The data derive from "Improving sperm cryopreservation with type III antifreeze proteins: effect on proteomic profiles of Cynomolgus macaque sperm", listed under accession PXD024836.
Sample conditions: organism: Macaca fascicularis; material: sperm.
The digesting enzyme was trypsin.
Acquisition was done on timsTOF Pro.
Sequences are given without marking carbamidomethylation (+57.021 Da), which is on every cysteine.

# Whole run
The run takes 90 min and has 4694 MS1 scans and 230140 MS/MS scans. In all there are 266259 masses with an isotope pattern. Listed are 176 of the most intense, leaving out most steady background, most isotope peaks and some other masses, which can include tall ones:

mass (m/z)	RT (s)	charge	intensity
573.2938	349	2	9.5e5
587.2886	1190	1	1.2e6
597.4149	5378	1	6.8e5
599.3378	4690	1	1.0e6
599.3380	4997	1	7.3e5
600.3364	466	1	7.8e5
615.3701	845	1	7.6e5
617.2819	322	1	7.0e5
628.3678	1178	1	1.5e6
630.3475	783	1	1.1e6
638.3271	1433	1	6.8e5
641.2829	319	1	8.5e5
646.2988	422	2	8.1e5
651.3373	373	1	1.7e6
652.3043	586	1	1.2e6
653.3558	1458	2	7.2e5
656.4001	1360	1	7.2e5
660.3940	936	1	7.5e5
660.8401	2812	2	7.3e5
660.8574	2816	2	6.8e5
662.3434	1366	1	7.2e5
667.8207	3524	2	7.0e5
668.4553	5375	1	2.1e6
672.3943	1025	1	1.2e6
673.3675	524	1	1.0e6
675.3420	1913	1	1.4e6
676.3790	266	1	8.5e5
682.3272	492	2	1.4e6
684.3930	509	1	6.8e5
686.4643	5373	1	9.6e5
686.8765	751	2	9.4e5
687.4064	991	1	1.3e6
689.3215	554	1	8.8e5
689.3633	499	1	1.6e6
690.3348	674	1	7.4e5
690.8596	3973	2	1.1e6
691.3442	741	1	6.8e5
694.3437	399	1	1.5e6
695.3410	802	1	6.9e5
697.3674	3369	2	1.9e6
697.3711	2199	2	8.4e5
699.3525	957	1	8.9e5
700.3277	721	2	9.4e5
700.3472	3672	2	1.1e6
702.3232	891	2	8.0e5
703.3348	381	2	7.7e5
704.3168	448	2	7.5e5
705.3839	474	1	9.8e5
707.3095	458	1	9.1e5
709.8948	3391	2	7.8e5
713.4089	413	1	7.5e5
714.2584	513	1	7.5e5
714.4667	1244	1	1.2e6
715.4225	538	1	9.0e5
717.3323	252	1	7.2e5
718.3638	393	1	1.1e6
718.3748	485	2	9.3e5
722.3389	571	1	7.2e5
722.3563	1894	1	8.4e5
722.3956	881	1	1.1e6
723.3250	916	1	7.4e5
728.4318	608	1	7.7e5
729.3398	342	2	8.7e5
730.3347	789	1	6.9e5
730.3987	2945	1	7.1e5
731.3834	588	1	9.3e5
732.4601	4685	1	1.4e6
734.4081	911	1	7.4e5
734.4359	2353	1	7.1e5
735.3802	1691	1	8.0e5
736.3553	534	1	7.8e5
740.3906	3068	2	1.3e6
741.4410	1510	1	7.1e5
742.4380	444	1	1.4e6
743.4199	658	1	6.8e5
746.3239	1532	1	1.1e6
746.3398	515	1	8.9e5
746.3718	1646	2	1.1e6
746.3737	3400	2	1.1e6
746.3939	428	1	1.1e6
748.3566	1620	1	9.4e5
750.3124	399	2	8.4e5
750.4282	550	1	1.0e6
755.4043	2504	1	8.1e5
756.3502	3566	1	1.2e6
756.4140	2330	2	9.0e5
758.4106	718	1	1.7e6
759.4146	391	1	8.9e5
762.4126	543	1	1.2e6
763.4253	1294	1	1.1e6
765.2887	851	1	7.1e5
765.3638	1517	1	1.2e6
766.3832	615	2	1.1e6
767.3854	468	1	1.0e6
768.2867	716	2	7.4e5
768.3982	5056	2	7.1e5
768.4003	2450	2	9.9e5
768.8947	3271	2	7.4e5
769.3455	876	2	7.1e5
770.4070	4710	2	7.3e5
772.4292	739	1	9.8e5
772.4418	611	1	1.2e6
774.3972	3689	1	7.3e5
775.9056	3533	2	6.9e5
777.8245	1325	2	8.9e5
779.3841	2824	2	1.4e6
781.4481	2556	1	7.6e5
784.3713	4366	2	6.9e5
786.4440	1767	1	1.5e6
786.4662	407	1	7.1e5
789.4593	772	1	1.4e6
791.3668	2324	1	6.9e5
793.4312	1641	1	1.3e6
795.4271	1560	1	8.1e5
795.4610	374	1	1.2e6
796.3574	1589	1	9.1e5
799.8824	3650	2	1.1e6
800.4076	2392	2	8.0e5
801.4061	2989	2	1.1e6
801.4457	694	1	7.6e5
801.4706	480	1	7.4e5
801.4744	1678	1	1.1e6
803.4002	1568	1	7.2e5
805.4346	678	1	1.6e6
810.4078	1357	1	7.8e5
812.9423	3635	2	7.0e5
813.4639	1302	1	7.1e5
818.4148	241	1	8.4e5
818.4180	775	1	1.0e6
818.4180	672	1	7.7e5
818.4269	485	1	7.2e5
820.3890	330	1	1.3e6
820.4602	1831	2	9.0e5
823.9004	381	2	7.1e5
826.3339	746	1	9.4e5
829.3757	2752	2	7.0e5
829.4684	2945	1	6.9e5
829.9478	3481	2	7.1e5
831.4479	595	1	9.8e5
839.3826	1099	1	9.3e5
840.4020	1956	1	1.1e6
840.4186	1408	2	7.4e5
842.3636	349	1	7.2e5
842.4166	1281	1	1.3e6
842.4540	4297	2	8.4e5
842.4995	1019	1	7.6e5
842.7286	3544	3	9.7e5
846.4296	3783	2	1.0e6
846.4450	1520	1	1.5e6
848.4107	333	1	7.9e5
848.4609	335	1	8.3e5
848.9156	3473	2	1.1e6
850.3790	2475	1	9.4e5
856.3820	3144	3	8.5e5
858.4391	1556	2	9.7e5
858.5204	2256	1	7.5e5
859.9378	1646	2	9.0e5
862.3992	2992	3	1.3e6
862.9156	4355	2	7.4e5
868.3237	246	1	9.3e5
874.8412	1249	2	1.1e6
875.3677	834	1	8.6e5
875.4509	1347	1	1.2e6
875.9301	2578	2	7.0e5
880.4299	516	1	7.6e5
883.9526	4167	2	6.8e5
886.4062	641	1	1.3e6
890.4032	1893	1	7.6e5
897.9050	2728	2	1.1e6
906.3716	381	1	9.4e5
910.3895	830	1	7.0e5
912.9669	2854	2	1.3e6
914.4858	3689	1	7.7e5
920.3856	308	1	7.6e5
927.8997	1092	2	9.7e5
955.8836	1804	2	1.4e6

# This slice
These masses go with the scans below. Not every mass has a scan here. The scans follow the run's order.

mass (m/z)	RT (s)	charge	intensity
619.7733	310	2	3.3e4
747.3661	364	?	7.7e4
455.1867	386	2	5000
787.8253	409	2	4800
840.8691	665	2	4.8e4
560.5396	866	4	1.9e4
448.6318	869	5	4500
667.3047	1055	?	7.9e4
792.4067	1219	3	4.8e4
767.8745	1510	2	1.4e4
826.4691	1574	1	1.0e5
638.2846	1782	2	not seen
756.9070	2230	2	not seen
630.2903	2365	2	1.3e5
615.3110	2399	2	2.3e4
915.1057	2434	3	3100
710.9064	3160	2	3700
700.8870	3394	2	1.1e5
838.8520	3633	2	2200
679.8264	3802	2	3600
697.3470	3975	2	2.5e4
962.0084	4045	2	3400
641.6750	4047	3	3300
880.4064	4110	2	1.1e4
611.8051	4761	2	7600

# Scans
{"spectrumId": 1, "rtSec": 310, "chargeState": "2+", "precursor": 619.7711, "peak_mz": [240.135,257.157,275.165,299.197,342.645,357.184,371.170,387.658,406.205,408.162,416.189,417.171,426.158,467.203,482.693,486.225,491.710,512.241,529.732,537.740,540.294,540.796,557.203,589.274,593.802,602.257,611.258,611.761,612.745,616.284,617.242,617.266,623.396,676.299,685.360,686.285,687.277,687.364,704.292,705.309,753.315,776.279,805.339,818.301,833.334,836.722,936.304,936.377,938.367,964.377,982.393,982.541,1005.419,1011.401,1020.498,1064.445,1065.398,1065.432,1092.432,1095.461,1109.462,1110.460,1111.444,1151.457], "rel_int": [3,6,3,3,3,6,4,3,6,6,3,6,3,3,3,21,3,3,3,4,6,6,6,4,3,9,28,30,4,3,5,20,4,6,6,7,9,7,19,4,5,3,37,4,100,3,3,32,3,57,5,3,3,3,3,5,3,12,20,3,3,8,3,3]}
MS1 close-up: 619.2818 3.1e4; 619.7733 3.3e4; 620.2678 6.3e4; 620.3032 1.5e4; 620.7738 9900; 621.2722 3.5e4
Peptide candidates:
1. AREEMSEMQK - 99%
Matched peaks: b7 (833.334); b8 (964.377); a7 (805.339); a8 (936.377); precursor-NH3 2+ isotope (611.761); precursor-NH3 2+ (611.258); b4 (486.225); b5 (617.266); b9 (1092.432); b6 (704.292); b6-NH3 (687.277); b6-H2O (686.285); b3 (357.184); b7 2+ (417.171); y2-H2O (257.157); b7-H2O 2+ (408.162); y3 (406.205); a6 (676.299); y6 (753.315); y8 (1011.401); y2 (275.165); b8 2+ (482.693)

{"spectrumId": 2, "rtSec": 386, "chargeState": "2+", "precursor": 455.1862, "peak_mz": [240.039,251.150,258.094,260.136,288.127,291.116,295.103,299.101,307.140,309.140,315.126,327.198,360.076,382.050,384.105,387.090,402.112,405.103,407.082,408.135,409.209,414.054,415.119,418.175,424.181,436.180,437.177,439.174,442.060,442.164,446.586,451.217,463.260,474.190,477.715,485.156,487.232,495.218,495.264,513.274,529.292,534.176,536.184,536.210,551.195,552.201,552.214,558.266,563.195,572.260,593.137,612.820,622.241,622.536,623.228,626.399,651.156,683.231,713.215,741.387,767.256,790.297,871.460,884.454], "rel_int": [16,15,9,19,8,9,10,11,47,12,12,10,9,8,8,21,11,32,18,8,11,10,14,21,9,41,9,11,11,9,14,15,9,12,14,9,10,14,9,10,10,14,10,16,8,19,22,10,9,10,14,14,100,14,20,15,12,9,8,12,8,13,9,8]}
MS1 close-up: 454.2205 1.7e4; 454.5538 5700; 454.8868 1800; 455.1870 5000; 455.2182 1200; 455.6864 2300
Peptide candidates:
1. TWADECK - 75%
Matched peaks: y5 (622.241); y2 (307.140); y3 (436.180); y3-H2O (418.175); a2 (260.136); y4-NH3 (534.176); b4 (474.190)

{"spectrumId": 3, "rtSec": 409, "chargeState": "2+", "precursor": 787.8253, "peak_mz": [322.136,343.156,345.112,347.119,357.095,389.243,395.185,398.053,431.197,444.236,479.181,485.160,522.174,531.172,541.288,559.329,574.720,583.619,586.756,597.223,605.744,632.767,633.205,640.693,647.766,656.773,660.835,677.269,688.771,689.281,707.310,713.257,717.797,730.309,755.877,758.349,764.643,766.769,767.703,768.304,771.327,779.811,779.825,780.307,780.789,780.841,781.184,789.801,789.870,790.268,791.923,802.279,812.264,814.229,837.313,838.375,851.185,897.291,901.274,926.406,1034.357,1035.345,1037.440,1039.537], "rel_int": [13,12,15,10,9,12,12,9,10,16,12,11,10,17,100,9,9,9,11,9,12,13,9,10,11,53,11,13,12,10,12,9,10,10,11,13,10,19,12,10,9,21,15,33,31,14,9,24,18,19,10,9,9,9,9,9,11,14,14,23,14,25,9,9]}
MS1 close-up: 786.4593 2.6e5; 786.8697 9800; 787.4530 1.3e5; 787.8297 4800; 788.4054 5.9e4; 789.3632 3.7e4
Peptide candidates:
1. DFSGNESCHPPEAK - 90%
Matched peaks: y5 (541.288); y12 2+ (656.773); y4 (444.236); b9 (1034.357); b8 (897.291); a3 (322.136); internal-PPEA (395.185); y12-H2O 2+ (647.766); y13 2+ (730.309); b6-NH3 (633.205); y7 (838.375)

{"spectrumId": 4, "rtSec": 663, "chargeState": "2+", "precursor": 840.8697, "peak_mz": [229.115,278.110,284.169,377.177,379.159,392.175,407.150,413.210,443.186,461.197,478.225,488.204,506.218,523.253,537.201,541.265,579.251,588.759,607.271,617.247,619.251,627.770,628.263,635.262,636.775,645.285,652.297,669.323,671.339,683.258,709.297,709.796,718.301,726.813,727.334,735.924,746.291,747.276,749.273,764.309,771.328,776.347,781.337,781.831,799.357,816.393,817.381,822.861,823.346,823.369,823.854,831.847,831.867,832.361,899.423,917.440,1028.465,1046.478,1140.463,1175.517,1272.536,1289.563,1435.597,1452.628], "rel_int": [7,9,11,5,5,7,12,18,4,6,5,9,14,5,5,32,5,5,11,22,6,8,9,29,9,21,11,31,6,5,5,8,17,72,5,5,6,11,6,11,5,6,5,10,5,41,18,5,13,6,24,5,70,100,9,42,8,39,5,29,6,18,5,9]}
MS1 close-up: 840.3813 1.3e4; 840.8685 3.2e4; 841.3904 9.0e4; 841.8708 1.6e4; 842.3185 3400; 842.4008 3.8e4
Peptide candidates:
1. EVYNEETFQQEHK - 99%
Matched peaks: precursor-NH3 2+ (832.361); y11 2+ (726.813); precursor-H2O 2+ (831.867); y7 (917.440); y6 (816.393); y8 (1046.478); y4 (541.265); y5 (669.323); b5 (635.262); y9 (1175.517); b5-H2O (617.247); y10 2+ (645.285); y3 (413.210); y10 (1289.563); y11-NH3 2+ (718.301); b4 (506.218); internal-YNE (407.150); b6-NH3 (747.276); y5-NH3 (652.297); y2 (284.169); b6 (764.309); y10-NH3 2+ (636.775); y11 (1452.628); y7-H2O (899.423); b4-H2O (488.204); internal-YN (278.110); y8-H2O (1028.465); b2 (229.115); b3 (392.175); b6-H2O (746.291); y10-NH3 (1272.536); y12 2+ (776.347); y4-H2O (523.253); b9 (1140.463); y11-NH3 (1435.597); internal-VYN (377.177); a4 (478.225); y6-NH3 (799.357); y9-H2O 2+ (579.251)

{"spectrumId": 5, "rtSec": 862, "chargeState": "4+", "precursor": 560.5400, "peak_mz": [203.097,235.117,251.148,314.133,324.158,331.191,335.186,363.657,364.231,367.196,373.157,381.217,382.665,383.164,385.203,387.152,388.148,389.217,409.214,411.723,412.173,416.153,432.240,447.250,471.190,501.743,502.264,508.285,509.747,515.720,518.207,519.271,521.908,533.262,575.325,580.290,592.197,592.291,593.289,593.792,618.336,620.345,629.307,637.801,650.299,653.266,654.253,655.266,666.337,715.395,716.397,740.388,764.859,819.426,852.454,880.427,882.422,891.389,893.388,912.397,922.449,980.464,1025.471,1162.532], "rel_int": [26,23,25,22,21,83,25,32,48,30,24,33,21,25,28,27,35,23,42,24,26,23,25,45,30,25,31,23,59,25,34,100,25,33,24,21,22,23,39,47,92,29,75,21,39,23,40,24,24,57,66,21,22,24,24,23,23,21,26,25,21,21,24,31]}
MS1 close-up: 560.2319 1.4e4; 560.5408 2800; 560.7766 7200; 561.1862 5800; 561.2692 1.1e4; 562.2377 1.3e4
Peptide candidates:
1. LLHTHYDHVSALHPVSTPSK - 99%
Matched peaks: y5 (519.271); y6 (618.336); y3 (331.191); y7 (715.395); b3 (364.231); b10-H2O 2+ isotope (593.792); internal-SALH (409.214); b10-H2O 2+ (593.289); internal-PVST (385.203); y4 (432.240); y8 (852.454); y15 2+ (819.426); internal-HYD (416.153); y16 3+ (592.291); b7 (880.427); b11 2+ (637.801)

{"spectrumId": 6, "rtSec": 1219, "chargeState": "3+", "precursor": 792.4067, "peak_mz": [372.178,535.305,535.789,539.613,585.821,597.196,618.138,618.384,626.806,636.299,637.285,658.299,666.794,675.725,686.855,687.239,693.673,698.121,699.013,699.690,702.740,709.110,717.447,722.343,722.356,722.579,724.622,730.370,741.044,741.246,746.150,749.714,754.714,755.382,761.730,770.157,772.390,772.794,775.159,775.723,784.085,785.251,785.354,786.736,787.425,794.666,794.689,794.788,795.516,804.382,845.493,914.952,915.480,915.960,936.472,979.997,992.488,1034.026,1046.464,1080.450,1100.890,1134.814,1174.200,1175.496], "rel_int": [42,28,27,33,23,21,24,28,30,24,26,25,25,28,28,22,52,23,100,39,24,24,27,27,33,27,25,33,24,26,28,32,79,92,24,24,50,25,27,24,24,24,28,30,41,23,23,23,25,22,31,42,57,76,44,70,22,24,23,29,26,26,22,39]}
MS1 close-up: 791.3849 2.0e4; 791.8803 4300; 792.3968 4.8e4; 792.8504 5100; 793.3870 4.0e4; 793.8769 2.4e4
Peptide candidates:
1. IPAHQAADLSSNTHSQVLLTGSK - 60%
Matched peaks: b14 2+ (722.356); y8 (845.493); precursor-NH3 3+ (786.736); y6 (618.384); y10 2+ (535.305); y7 (717.447); b20-H2O 2+ (1034.026); y11 2+ (585.821)

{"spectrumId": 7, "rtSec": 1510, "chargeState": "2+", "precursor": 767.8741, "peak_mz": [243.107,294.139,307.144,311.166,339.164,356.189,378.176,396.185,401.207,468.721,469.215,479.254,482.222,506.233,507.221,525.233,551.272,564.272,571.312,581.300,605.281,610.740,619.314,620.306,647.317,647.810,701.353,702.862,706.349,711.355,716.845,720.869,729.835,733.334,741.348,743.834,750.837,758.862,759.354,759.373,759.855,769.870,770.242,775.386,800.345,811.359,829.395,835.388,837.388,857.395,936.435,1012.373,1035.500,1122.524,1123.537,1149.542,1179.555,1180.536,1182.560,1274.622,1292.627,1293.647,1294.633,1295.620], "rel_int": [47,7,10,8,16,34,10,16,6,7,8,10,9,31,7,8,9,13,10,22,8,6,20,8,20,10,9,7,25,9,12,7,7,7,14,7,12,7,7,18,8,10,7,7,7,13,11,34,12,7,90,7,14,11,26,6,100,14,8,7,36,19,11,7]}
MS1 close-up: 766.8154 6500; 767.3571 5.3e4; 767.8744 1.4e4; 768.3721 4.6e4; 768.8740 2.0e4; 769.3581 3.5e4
Peptide candidates:
1. QNIGSEVETSTIEK - 30%
2. QNIGSVEETSTIEK - 15%
The order of two neighbouring residues is in doubt.
Matched peaks under the best match: y11 (1179.555); b2 (243.107); y12 (1292.627); b3 (356.189); precursor-NH3 2+ (759.373); b4-NH3 (396.185); b3-NH3 (339.164); y9 (1035.500); a8 (829.395); y10 (1122.524); b5-H2O (482.222); b8 (857.395); precursor-H2O 2+ (758.862); y12-H2O (1274.622)

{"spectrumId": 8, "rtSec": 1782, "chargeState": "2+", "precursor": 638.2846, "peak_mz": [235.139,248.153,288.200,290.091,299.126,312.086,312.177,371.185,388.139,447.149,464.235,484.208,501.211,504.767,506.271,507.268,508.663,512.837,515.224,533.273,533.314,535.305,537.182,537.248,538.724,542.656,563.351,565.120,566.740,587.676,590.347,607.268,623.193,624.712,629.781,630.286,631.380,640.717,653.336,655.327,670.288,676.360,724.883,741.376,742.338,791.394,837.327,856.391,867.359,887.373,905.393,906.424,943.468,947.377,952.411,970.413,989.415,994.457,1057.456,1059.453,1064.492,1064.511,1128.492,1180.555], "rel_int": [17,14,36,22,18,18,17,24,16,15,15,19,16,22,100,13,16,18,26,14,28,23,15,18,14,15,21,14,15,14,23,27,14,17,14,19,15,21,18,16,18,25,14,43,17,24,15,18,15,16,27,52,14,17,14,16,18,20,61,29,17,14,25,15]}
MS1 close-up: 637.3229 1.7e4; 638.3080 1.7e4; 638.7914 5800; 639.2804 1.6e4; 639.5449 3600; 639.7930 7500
Peptide candidates:
1. FASDDSFAM(+15.99)IR - 99%
Matched peaks: y4 (506.271); y9 (1057.456); y8-CH4SO (906.424); y2 (288.200); y10 (1128.492); y7-CH4SO (791.394); precursor-NH3 2+ isotope (630.286); y5 (653.336); y10-CH4SO (1064.492); y8 (970.413); precursor-NH3 2+ (629.781); y8-H2O (952.411)

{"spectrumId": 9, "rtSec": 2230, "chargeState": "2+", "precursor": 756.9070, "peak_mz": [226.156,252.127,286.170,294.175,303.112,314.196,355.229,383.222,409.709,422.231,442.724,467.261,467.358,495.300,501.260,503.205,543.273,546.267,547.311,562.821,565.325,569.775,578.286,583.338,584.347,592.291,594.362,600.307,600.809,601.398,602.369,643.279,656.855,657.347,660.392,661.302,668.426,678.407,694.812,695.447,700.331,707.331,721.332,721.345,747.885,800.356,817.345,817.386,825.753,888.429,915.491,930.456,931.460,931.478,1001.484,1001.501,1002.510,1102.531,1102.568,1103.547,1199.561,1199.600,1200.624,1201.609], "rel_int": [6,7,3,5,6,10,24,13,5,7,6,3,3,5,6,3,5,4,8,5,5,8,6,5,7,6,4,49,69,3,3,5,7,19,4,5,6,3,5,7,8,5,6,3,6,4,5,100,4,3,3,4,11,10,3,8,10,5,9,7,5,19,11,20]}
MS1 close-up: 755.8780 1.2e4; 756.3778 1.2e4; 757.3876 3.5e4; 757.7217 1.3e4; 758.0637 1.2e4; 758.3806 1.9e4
Peptide candidates:
1. TVLPTALPSSFSHR - 90%
Matched peaks: y7 (817.386); y11 2+ isotope (600.809); y11 2+ (600.307); y11 (1199.600); y9 isotope (1002.510); y10 (1102.568); y9 (1001.501); y12 2+ (656.855); precursor-H2O 2+ (747.885); y9 2+ (501.260); internal-PSSFSH (643.279); b6 (583.338); b6-H2O (565.325); y10-NH3 2+ (543.273); y7-NH3 (800.356); y4 (546.267); y8 (930.456); b7-H2O (678.407)

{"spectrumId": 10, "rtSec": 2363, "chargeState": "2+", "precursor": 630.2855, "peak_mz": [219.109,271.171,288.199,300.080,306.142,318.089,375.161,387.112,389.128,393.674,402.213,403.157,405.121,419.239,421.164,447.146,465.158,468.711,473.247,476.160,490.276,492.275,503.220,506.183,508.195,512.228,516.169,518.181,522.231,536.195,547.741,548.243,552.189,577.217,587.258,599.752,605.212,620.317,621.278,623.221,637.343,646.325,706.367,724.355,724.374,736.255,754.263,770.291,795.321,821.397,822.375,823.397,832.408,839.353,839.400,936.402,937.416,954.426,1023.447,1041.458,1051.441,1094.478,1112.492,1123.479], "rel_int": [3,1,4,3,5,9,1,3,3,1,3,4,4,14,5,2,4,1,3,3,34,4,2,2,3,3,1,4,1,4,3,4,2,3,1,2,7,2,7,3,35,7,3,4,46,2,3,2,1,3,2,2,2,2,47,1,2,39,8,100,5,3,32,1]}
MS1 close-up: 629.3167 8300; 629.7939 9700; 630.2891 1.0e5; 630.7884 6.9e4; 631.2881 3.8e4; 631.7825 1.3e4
Compared with scan 8, the neutral mass is about 16.00 Da lighter. Recurring here: scan 8's y2. Shifted by that mass: scan 8's y4 to 490.276, y5 to 637.343, y8 to 954.426, y9 to 1041.458, y10 to 1112.492.
Peptide candidates:
1. FASDDSFAMIR - 99%
Matched peaks: y9 (1041.458); y7 (839.400); y6 (724.374); y8 (954.426); y5 (637.343); y4 (490.276); y10 (1112.492); y3 (419.239); internal-SDD (318.089); y9-H2O (1023.447); precursor-H2O 2+ (621.278); b6-H2O (605.212); b3 (306.142); b4 (421.164); y10-NH3 2+ (548.243); internal-SDDS (405.121); b5 (536.195); internal-DDSF (465.158); y2 (288.199); b5-H2O (518.181); b4-H2O (403.157); b6 (623.221); y9-H2O 2+ (512.228); y10-H2O (1094.478); b2 (219.109); internal-ASDD (389.128); y10-H2O 2+ (547.741); y3-NH3 (402.213); internal-SDD-H2O (300.080); y4-NH3 (473.247); y6-H2O (706.367); a5 (508.195); y7-NH3 (822.375); y5-NH3 (620.317); b7 (770.291); y8-H2O 2+ (468.711); y2-NH3 (271.171)

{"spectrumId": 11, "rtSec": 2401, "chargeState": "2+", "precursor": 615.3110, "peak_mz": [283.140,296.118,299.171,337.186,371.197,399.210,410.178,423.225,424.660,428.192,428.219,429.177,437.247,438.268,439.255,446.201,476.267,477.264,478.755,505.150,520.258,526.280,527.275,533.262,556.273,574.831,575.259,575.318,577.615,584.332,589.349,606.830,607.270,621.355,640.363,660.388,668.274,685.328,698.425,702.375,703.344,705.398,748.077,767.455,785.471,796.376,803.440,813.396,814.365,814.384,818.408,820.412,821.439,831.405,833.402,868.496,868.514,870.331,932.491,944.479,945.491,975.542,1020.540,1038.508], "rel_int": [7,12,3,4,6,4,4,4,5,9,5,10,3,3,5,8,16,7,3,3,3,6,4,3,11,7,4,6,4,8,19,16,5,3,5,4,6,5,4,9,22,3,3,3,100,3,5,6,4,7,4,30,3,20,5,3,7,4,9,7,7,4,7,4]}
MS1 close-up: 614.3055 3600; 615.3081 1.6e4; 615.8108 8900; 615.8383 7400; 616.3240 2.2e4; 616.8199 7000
Peptide candidates:
1. GDLLQFQGSHK - 99%
Matched peaks: y6 (703.344); y7 (831.405); y5 (556.273); y7-NH3 (814.384); y8 isotope (945.491); y8 (944.479); y7-H2O (813.396); y3 (371.197); y4 (428.219); y6-H2O (685.328); b5 (527.275)

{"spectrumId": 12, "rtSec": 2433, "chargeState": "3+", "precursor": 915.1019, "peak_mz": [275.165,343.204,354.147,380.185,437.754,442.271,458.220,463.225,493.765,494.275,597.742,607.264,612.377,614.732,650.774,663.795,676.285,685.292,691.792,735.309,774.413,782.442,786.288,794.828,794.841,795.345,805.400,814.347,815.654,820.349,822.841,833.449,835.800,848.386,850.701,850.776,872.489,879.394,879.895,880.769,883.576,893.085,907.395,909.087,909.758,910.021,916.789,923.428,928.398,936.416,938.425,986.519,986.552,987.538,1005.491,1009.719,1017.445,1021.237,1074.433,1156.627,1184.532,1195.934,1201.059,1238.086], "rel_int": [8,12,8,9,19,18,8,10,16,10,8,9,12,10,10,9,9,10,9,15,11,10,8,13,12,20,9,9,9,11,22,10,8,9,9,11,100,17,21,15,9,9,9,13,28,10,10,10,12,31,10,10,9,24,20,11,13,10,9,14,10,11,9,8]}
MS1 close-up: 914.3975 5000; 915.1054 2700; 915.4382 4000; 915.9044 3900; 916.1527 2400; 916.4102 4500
Peptide candidates:
1. TGGGGPGNHPQGPDASAEGLNPYGLVAPR - 90%
Matched peaks: y8 (872.489); b21 2+ (936.416); b19 2+ (822.841); b20 2+ isotope (879.895); y4 (442.271); b20 2+ (879.394); y9 2+ (493.765); b9 (735.309); y11 (1156.627); b12 (1017.445); precursor-H2O 3+ (909.087); y6 (612.377); y3 (343.204); b16-H2O 2+ (685.292); b15 2+ (650.774); b26 2+ (1201.059); y9 (986.552); b10-H2O (814.347)

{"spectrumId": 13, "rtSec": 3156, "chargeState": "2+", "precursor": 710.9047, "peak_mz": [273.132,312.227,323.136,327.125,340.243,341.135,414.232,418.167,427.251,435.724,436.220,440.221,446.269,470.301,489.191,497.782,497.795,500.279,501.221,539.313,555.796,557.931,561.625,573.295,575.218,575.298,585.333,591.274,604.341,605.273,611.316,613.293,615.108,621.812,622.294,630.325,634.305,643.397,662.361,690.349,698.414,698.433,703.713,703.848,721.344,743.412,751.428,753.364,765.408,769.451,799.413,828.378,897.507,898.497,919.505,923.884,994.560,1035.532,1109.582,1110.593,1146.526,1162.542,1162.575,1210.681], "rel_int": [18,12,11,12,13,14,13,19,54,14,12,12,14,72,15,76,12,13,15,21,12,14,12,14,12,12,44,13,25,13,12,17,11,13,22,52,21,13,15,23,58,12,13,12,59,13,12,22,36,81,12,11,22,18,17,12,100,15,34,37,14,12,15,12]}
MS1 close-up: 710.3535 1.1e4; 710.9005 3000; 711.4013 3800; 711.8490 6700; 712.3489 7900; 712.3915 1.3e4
Peptide candidates:
1. LVVDPQALDPVVR - 99%
Matched peaks: y9 (994.560); y7 (769.451); y9 2+ (497.782); y4 (470.301); y6 (698.414); b4 (427.251); y5 (585.333); y10 isotope (1110.593); y10 (1109.582); y8 (897.507); b3 (312.227)

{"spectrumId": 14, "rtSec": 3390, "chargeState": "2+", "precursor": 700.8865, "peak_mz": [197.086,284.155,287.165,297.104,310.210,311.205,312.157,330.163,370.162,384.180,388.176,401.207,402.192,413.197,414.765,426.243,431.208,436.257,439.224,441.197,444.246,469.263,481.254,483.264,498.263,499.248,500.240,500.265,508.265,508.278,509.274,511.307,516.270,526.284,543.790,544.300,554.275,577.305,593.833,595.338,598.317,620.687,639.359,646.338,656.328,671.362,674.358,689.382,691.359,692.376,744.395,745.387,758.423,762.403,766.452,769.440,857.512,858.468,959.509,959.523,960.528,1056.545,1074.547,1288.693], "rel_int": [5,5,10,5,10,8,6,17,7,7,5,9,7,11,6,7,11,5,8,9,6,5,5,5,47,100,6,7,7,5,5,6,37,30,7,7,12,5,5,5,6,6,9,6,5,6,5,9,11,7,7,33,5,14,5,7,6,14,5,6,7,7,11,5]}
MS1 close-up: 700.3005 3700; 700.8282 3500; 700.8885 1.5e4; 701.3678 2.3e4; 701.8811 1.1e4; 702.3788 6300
Peptide candidates:
1. LT(-18.01)LDTIFVPNTGK - 15%
2. LTLDT(-18.01)IFVPNTGK - 10%
3. LTLD(-18.01)TIFVPNTGK - 10%
Localization is not certain.
Matched peaks under the best match: y5-NH3 (499.248); y5-H2O (498.263); y5 (516.270); y7-NH3 (745.387); b5 (526.284); internal-LDT (330.163); y8-NH3 (858.468); y7 (762.403); y10-NH3 (1074.547); internal-T(-18.01)LDT (413.197); y3-H2O (287.165); b3 (310.210); b6 (639.359); y4-H2O (401.207); y7-H2O (744.395); y9-NH3 isotope (960.528); precursor-NH3 2+ (692.376); y4-NH3 (402.192); y9-NH3 (959.523); y6-NH3 (598.317); b5-H2O (508.278); y11-H2O 2+ (593.833)

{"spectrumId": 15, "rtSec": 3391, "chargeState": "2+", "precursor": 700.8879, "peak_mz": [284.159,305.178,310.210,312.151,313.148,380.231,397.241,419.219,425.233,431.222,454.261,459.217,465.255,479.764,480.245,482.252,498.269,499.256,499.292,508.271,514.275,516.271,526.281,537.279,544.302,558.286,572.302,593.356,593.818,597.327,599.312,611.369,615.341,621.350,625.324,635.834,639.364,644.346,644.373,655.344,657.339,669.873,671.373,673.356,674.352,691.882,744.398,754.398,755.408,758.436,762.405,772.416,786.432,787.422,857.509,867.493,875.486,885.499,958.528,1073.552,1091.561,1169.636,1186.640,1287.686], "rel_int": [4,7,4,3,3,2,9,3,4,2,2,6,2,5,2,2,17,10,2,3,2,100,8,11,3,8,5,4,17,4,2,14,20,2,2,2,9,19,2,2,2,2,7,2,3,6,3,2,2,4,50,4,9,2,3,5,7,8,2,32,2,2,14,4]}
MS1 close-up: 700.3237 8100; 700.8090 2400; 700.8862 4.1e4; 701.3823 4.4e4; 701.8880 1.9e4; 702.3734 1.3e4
Peptide candidates:
1. LTLDT(-18.01)IFVPNTGK - 70%
2. LTLD(-18.01)TIFVPNTGK - 20%
Localization is not certain.
Matched peaks under the best match: y5 (516.271); y7 (762.405); y10 (1073.552); y6 (615.341); y12 2+ (644.346); y11 2+ (593.818); y5-H2O (498.269); y11 (1186.640); a6 (611.369); y10 2+ (537.279); b6 (639.364); b7 (786.432); b5 (526.281); b8 (885.499); y3 (305.178); y8 (875.486); internal-DT(-18.01)IF (459.217); precursor-H2O 2+ (691.882); b8-H2O (867.493); y9 2+ (479.764); b4-H2O (425.233); b3-H2O (310.210); a7 (758.436); y6-H2O (597.327); y12 (1287.686); internal-LDT(-18.01) (312.151); y4 (419.219); y7-H2O (744.398); b5-H2O (508.271); internal-PNT (313.148); a8 (857.509); b6-H2O (621.350); y9 (958.528); y12-NH3 2+ (635.834)

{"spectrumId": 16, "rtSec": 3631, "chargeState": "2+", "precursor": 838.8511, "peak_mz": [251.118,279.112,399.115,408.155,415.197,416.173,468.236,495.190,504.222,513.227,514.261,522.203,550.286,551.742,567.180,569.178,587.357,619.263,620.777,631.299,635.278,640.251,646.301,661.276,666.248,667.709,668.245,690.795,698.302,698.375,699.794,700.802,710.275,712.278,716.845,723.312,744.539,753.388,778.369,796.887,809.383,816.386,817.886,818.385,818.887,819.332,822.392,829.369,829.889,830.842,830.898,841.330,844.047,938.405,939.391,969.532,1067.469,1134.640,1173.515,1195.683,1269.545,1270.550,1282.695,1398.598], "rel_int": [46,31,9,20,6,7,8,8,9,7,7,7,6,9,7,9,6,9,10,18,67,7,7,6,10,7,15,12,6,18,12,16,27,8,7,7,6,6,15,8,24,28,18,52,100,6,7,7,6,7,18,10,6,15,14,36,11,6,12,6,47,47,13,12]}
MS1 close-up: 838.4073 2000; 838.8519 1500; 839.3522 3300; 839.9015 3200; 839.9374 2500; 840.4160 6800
Peptide candidates:
1. MFEPSFCFYTGYK - 90%
Matched peaks: y10 2+ (635.278); y10 isotope (1270.550); y10 (1269.545); a2 (251.118); b2 (279.112); b3 (408.155); y5 (631.299); y7 (938.405); y6 (778.369); y11 2+ (699.794); y11-H2O 2+ (690.795); y11 (1398.598); y8-H2O (1067.469); y4 (468.236)

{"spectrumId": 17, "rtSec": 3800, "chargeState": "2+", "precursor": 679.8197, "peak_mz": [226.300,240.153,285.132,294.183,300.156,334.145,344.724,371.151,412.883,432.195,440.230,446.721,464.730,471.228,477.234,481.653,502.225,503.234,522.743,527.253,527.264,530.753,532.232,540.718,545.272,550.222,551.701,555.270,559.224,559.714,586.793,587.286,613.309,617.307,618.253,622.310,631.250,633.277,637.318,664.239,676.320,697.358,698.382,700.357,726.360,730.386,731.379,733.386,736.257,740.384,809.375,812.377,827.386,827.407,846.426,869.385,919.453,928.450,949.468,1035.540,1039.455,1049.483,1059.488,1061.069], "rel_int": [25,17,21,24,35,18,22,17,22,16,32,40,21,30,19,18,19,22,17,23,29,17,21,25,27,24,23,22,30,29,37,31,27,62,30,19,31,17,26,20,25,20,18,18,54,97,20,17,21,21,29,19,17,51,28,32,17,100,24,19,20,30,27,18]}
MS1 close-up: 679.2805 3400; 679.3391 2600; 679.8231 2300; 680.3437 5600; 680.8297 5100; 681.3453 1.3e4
Peptide candidates:
1. DAIMTTAQSHQR - 99%
Matched peaks: y8 (928.450); y6 (726.360); y7 (827.407); y10 2+ (586.793); b3 (300.156); y3 (440.230); y4 (527.264); y11-H2O 2+ (613.309); y9 (1059.488); y5-H2O (637.318); y8 2+ (464.730); b10-NH3 (1039.455); y11 2+ (622.310)

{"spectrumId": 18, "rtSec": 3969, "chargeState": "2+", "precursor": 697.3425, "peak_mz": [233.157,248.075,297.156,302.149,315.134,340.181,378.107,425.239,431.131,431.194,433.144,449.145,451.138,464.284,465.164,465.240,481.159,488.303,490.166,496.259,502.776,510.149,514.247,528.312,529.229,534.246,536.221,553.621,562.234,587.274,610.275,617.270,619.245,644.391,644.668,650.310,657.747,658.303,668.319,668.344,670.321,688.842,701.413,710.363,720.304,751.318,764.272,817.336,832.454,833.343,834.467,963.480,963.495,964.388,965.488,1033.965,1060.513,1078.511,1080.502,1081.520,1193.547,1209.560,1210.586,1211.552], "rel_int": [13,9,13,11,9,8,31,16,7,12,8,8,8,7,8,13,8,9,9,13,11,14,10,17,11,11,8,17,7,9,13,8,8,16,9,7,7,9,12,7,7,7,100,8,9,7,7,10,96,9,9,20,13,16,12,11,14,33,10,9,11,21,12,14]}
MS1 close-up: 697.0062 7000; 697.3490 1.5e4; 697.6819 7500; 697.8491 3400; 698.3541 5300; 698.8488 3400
Peptide candidates:
1. ALMDMMGGVLEVK - 99%
Matched peaks: y7 (701.413); y8 (832.454); y10 (1078.511); y11 (1209.560); y6 (644.391); y10-H2O (1060.513); y9 (963.495); b4 (431.194); y4 (488.303); b5 (562.234); precursor-NH3 2+ (688.842)

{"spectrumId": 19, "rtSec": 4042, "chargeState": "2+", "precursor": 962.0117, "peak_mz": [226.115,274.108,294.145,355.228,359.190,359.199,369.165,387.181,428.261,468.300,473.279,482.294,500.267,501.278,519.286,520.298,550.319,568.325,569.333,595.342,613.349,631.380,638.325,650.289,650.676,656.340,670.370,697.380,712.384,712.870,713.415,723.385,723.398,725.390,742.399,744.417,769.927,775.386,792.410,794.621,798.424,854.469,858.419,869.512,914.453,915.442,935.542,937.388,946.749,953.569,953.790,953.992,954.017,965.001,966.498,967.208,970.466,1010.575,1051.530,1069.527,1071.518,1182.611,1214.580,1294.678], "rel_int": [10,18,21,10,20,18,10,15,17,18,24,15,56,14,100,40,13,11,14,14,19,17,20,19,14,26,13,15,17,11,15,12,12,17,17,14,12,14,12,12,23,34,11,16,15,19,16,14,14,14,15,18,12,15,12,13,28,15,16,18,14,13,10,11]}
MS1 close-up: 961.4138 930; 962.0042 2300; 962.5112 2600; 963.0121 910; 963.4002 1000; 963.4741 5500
Peptide candidates:
1. SEGLILQLVGDAAHPQFK - 99%
Matched peaks: y4 (519.286); b5 (500.267); y9 (970.466); y5 (656.340); y7 (798.424); a4 (359.190); b6 (613.349); b3 (274.108); y10 (1069.527); y13 2+ (712.384); b15-H2O 2+ (742.399); y10-H2O (1051.530); b9-H2O (935.542); b10 (1010.575); b4 (387.181); b6-H2O (595.342); b9 (953.569); y4-H2O (501.278); y11 (1182.611); b7-H2O (723.398); internal-ILQ (355.228)

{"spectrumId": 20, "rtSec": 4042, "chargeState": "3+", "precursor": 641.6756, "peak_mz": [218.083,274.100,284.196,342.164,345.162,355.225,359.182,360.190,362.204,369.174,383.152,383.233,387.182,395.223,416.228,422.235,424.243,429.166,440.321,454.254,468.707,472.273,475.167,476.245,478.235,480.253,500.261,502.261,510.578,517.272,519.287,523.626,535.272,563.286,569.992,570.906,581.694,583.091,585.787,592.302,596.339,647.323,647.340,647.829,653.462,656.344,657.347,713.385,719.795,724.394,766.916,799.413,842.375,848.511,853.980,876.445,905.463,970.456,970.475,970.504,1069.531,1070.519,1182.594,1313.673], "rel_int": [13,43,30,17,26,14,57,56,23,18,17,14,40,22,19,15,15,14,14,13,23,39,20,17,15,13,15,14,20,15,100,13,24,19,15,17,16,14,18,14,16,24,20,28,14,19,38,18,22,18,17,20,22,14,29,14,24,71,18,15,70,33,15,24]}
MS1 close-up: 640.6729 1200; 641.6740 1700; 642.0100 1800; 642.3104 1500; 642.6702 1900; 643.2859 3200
Same neutral mass as scan 19, in a different charge state and at about the same time. Recurring here: that scan's b3, b4, b5, y4, y5, y9 and y10.
Peptide candidates:
1. SEGLILQLVGDAAHPQFK - 90%
Matched peaks: y4 (519.287); y10 (1069.531); b3 (274.100); b4 (387.182); a5 (472.273); internal-GLI (284.196); y16 2+ (853.980); y12-NH3 2+ isotope (647.829); y12-NH3 2+ (647.323); y10 2+ (535.272); y5 (656.344); b4-H2O (369.174); y9 (970.475); b5 (500.261); y3 (422.235); y4-NH3 (502.261)

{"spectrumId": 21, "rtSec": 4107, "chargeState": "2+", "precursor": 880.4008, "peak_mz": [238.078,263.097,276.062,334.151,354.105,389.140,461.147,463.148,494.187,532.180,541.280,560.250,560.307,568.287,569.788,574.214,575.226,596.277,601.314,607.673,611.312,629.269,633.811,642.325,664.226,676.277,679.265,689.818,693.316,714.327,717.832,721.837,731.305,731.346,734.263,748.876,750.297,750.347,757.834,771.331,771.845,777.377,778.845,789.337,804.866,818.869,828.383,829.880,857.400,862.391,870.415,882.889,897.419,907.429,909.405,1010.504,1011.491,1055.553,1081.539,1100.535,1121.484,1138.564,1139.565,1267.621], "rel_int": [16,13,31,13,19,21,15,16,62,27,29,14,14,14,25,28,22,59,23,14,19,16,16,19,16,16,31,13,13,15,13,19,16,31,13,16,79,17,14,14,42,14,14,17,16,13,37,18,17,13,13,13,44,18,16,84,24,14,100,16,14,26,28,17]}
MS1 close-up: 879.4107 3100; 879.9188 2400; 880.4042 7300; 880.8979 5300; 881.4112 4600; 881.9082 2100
Peptide candidates:
1. DVLHMPGFLAGQCDLS - 90%
Matched peaks: b10 (1081.539); b9 (1010.504); y7 (750.297); y4 (494.187); b5 (596.277); b8 (897.419); y6 (679.265); b10 2+ (541.280); b11 isotope (1139.565); b11 (1138.564); b11 2+ (569.788); b7 (750.347); b12 2+ (633.811); a5 (568.287); b14 2+ (771.331); b15-H2O 2+ (818.869)

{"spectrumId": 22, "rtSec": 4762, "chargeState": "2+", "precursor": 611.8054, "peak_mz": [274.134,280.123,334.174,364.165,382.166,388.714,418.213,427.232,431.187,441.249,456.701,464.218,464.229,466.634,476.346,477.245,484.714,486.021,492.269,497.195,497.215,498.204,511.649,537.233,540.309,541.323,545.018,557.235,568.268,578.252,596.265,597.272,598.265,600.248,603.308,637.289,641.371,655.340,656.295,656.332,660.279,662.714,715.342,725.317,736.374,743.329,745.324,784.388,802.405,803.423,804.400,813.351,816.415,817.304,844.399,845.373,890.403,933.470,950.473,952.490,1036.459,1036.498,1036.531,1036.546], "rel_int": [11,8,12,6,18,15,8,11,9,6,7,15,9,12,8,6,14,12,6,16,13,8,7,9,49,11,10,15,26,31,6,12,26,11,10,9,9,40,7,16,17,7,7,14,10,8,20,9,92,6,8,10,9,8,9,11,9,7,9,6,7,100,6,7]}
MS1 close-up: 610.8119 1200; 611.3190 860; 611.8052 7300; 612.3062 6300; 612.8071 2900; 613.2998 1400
Peptide candidates:
1. SVSFFDVFFK - 99%
Matched peaks: y8 (1036.498); y6 (802.405); y4 (540.309); y5 (655.340); b5 (568.268); internal-SFFD (497.195); internal-VSF (334.174); b3 (274.134); y6-H2O (784.388); y3 (441.249)

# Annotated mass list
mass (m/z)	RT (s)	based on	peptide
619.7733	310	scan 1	AREEMSEMQK
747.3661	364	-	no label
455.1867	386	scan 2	TWADECK (uncertain)
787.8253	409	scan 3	DFSGNESCHPPEAK
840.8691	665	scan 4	EVYNEETFQQEHK
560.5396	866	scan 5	LLHTHYDHVSALHPVSTPSK
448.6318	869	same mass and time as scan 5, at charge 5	LLHTHYDHVSALHPVSTPSK
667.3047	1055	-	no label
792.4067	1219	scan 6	IPAHQAADLSSNTHSQVLLTGSK (uncertain)
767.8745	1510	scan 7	QNIGSEVETSTIEK (only a guess)
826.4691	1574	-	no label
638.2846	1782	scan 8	FASDDSFAM(+15.99)IR
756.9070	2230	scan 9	TVLPTALPSSFSHR
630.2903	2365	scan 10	FASDDSFAMIR
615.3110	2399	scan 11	GDLLQFQGSHK
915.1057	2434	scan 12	TGGGGPGNHPQGPDASAEGLNPYGLVAPR
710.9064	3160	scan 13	LVVDPQALDPVVR
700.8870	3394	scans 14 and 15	LTLDT(-18.01)IFVPNTGK (site uncertain)
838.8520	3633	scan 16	MFEPSFCFYTGYK
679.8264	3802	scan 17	DAIMTTAQSHQR
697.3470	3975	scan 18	ALMDMMGGVLEVK
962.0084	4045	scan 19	SEGLILQLVGDAAHPQFK
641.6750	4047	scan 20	SEGLILQLVGDAAHPQFK
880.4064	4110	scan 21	DVLHMPGFLAGQCDLS
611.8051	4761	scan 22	SVSFFDVFFK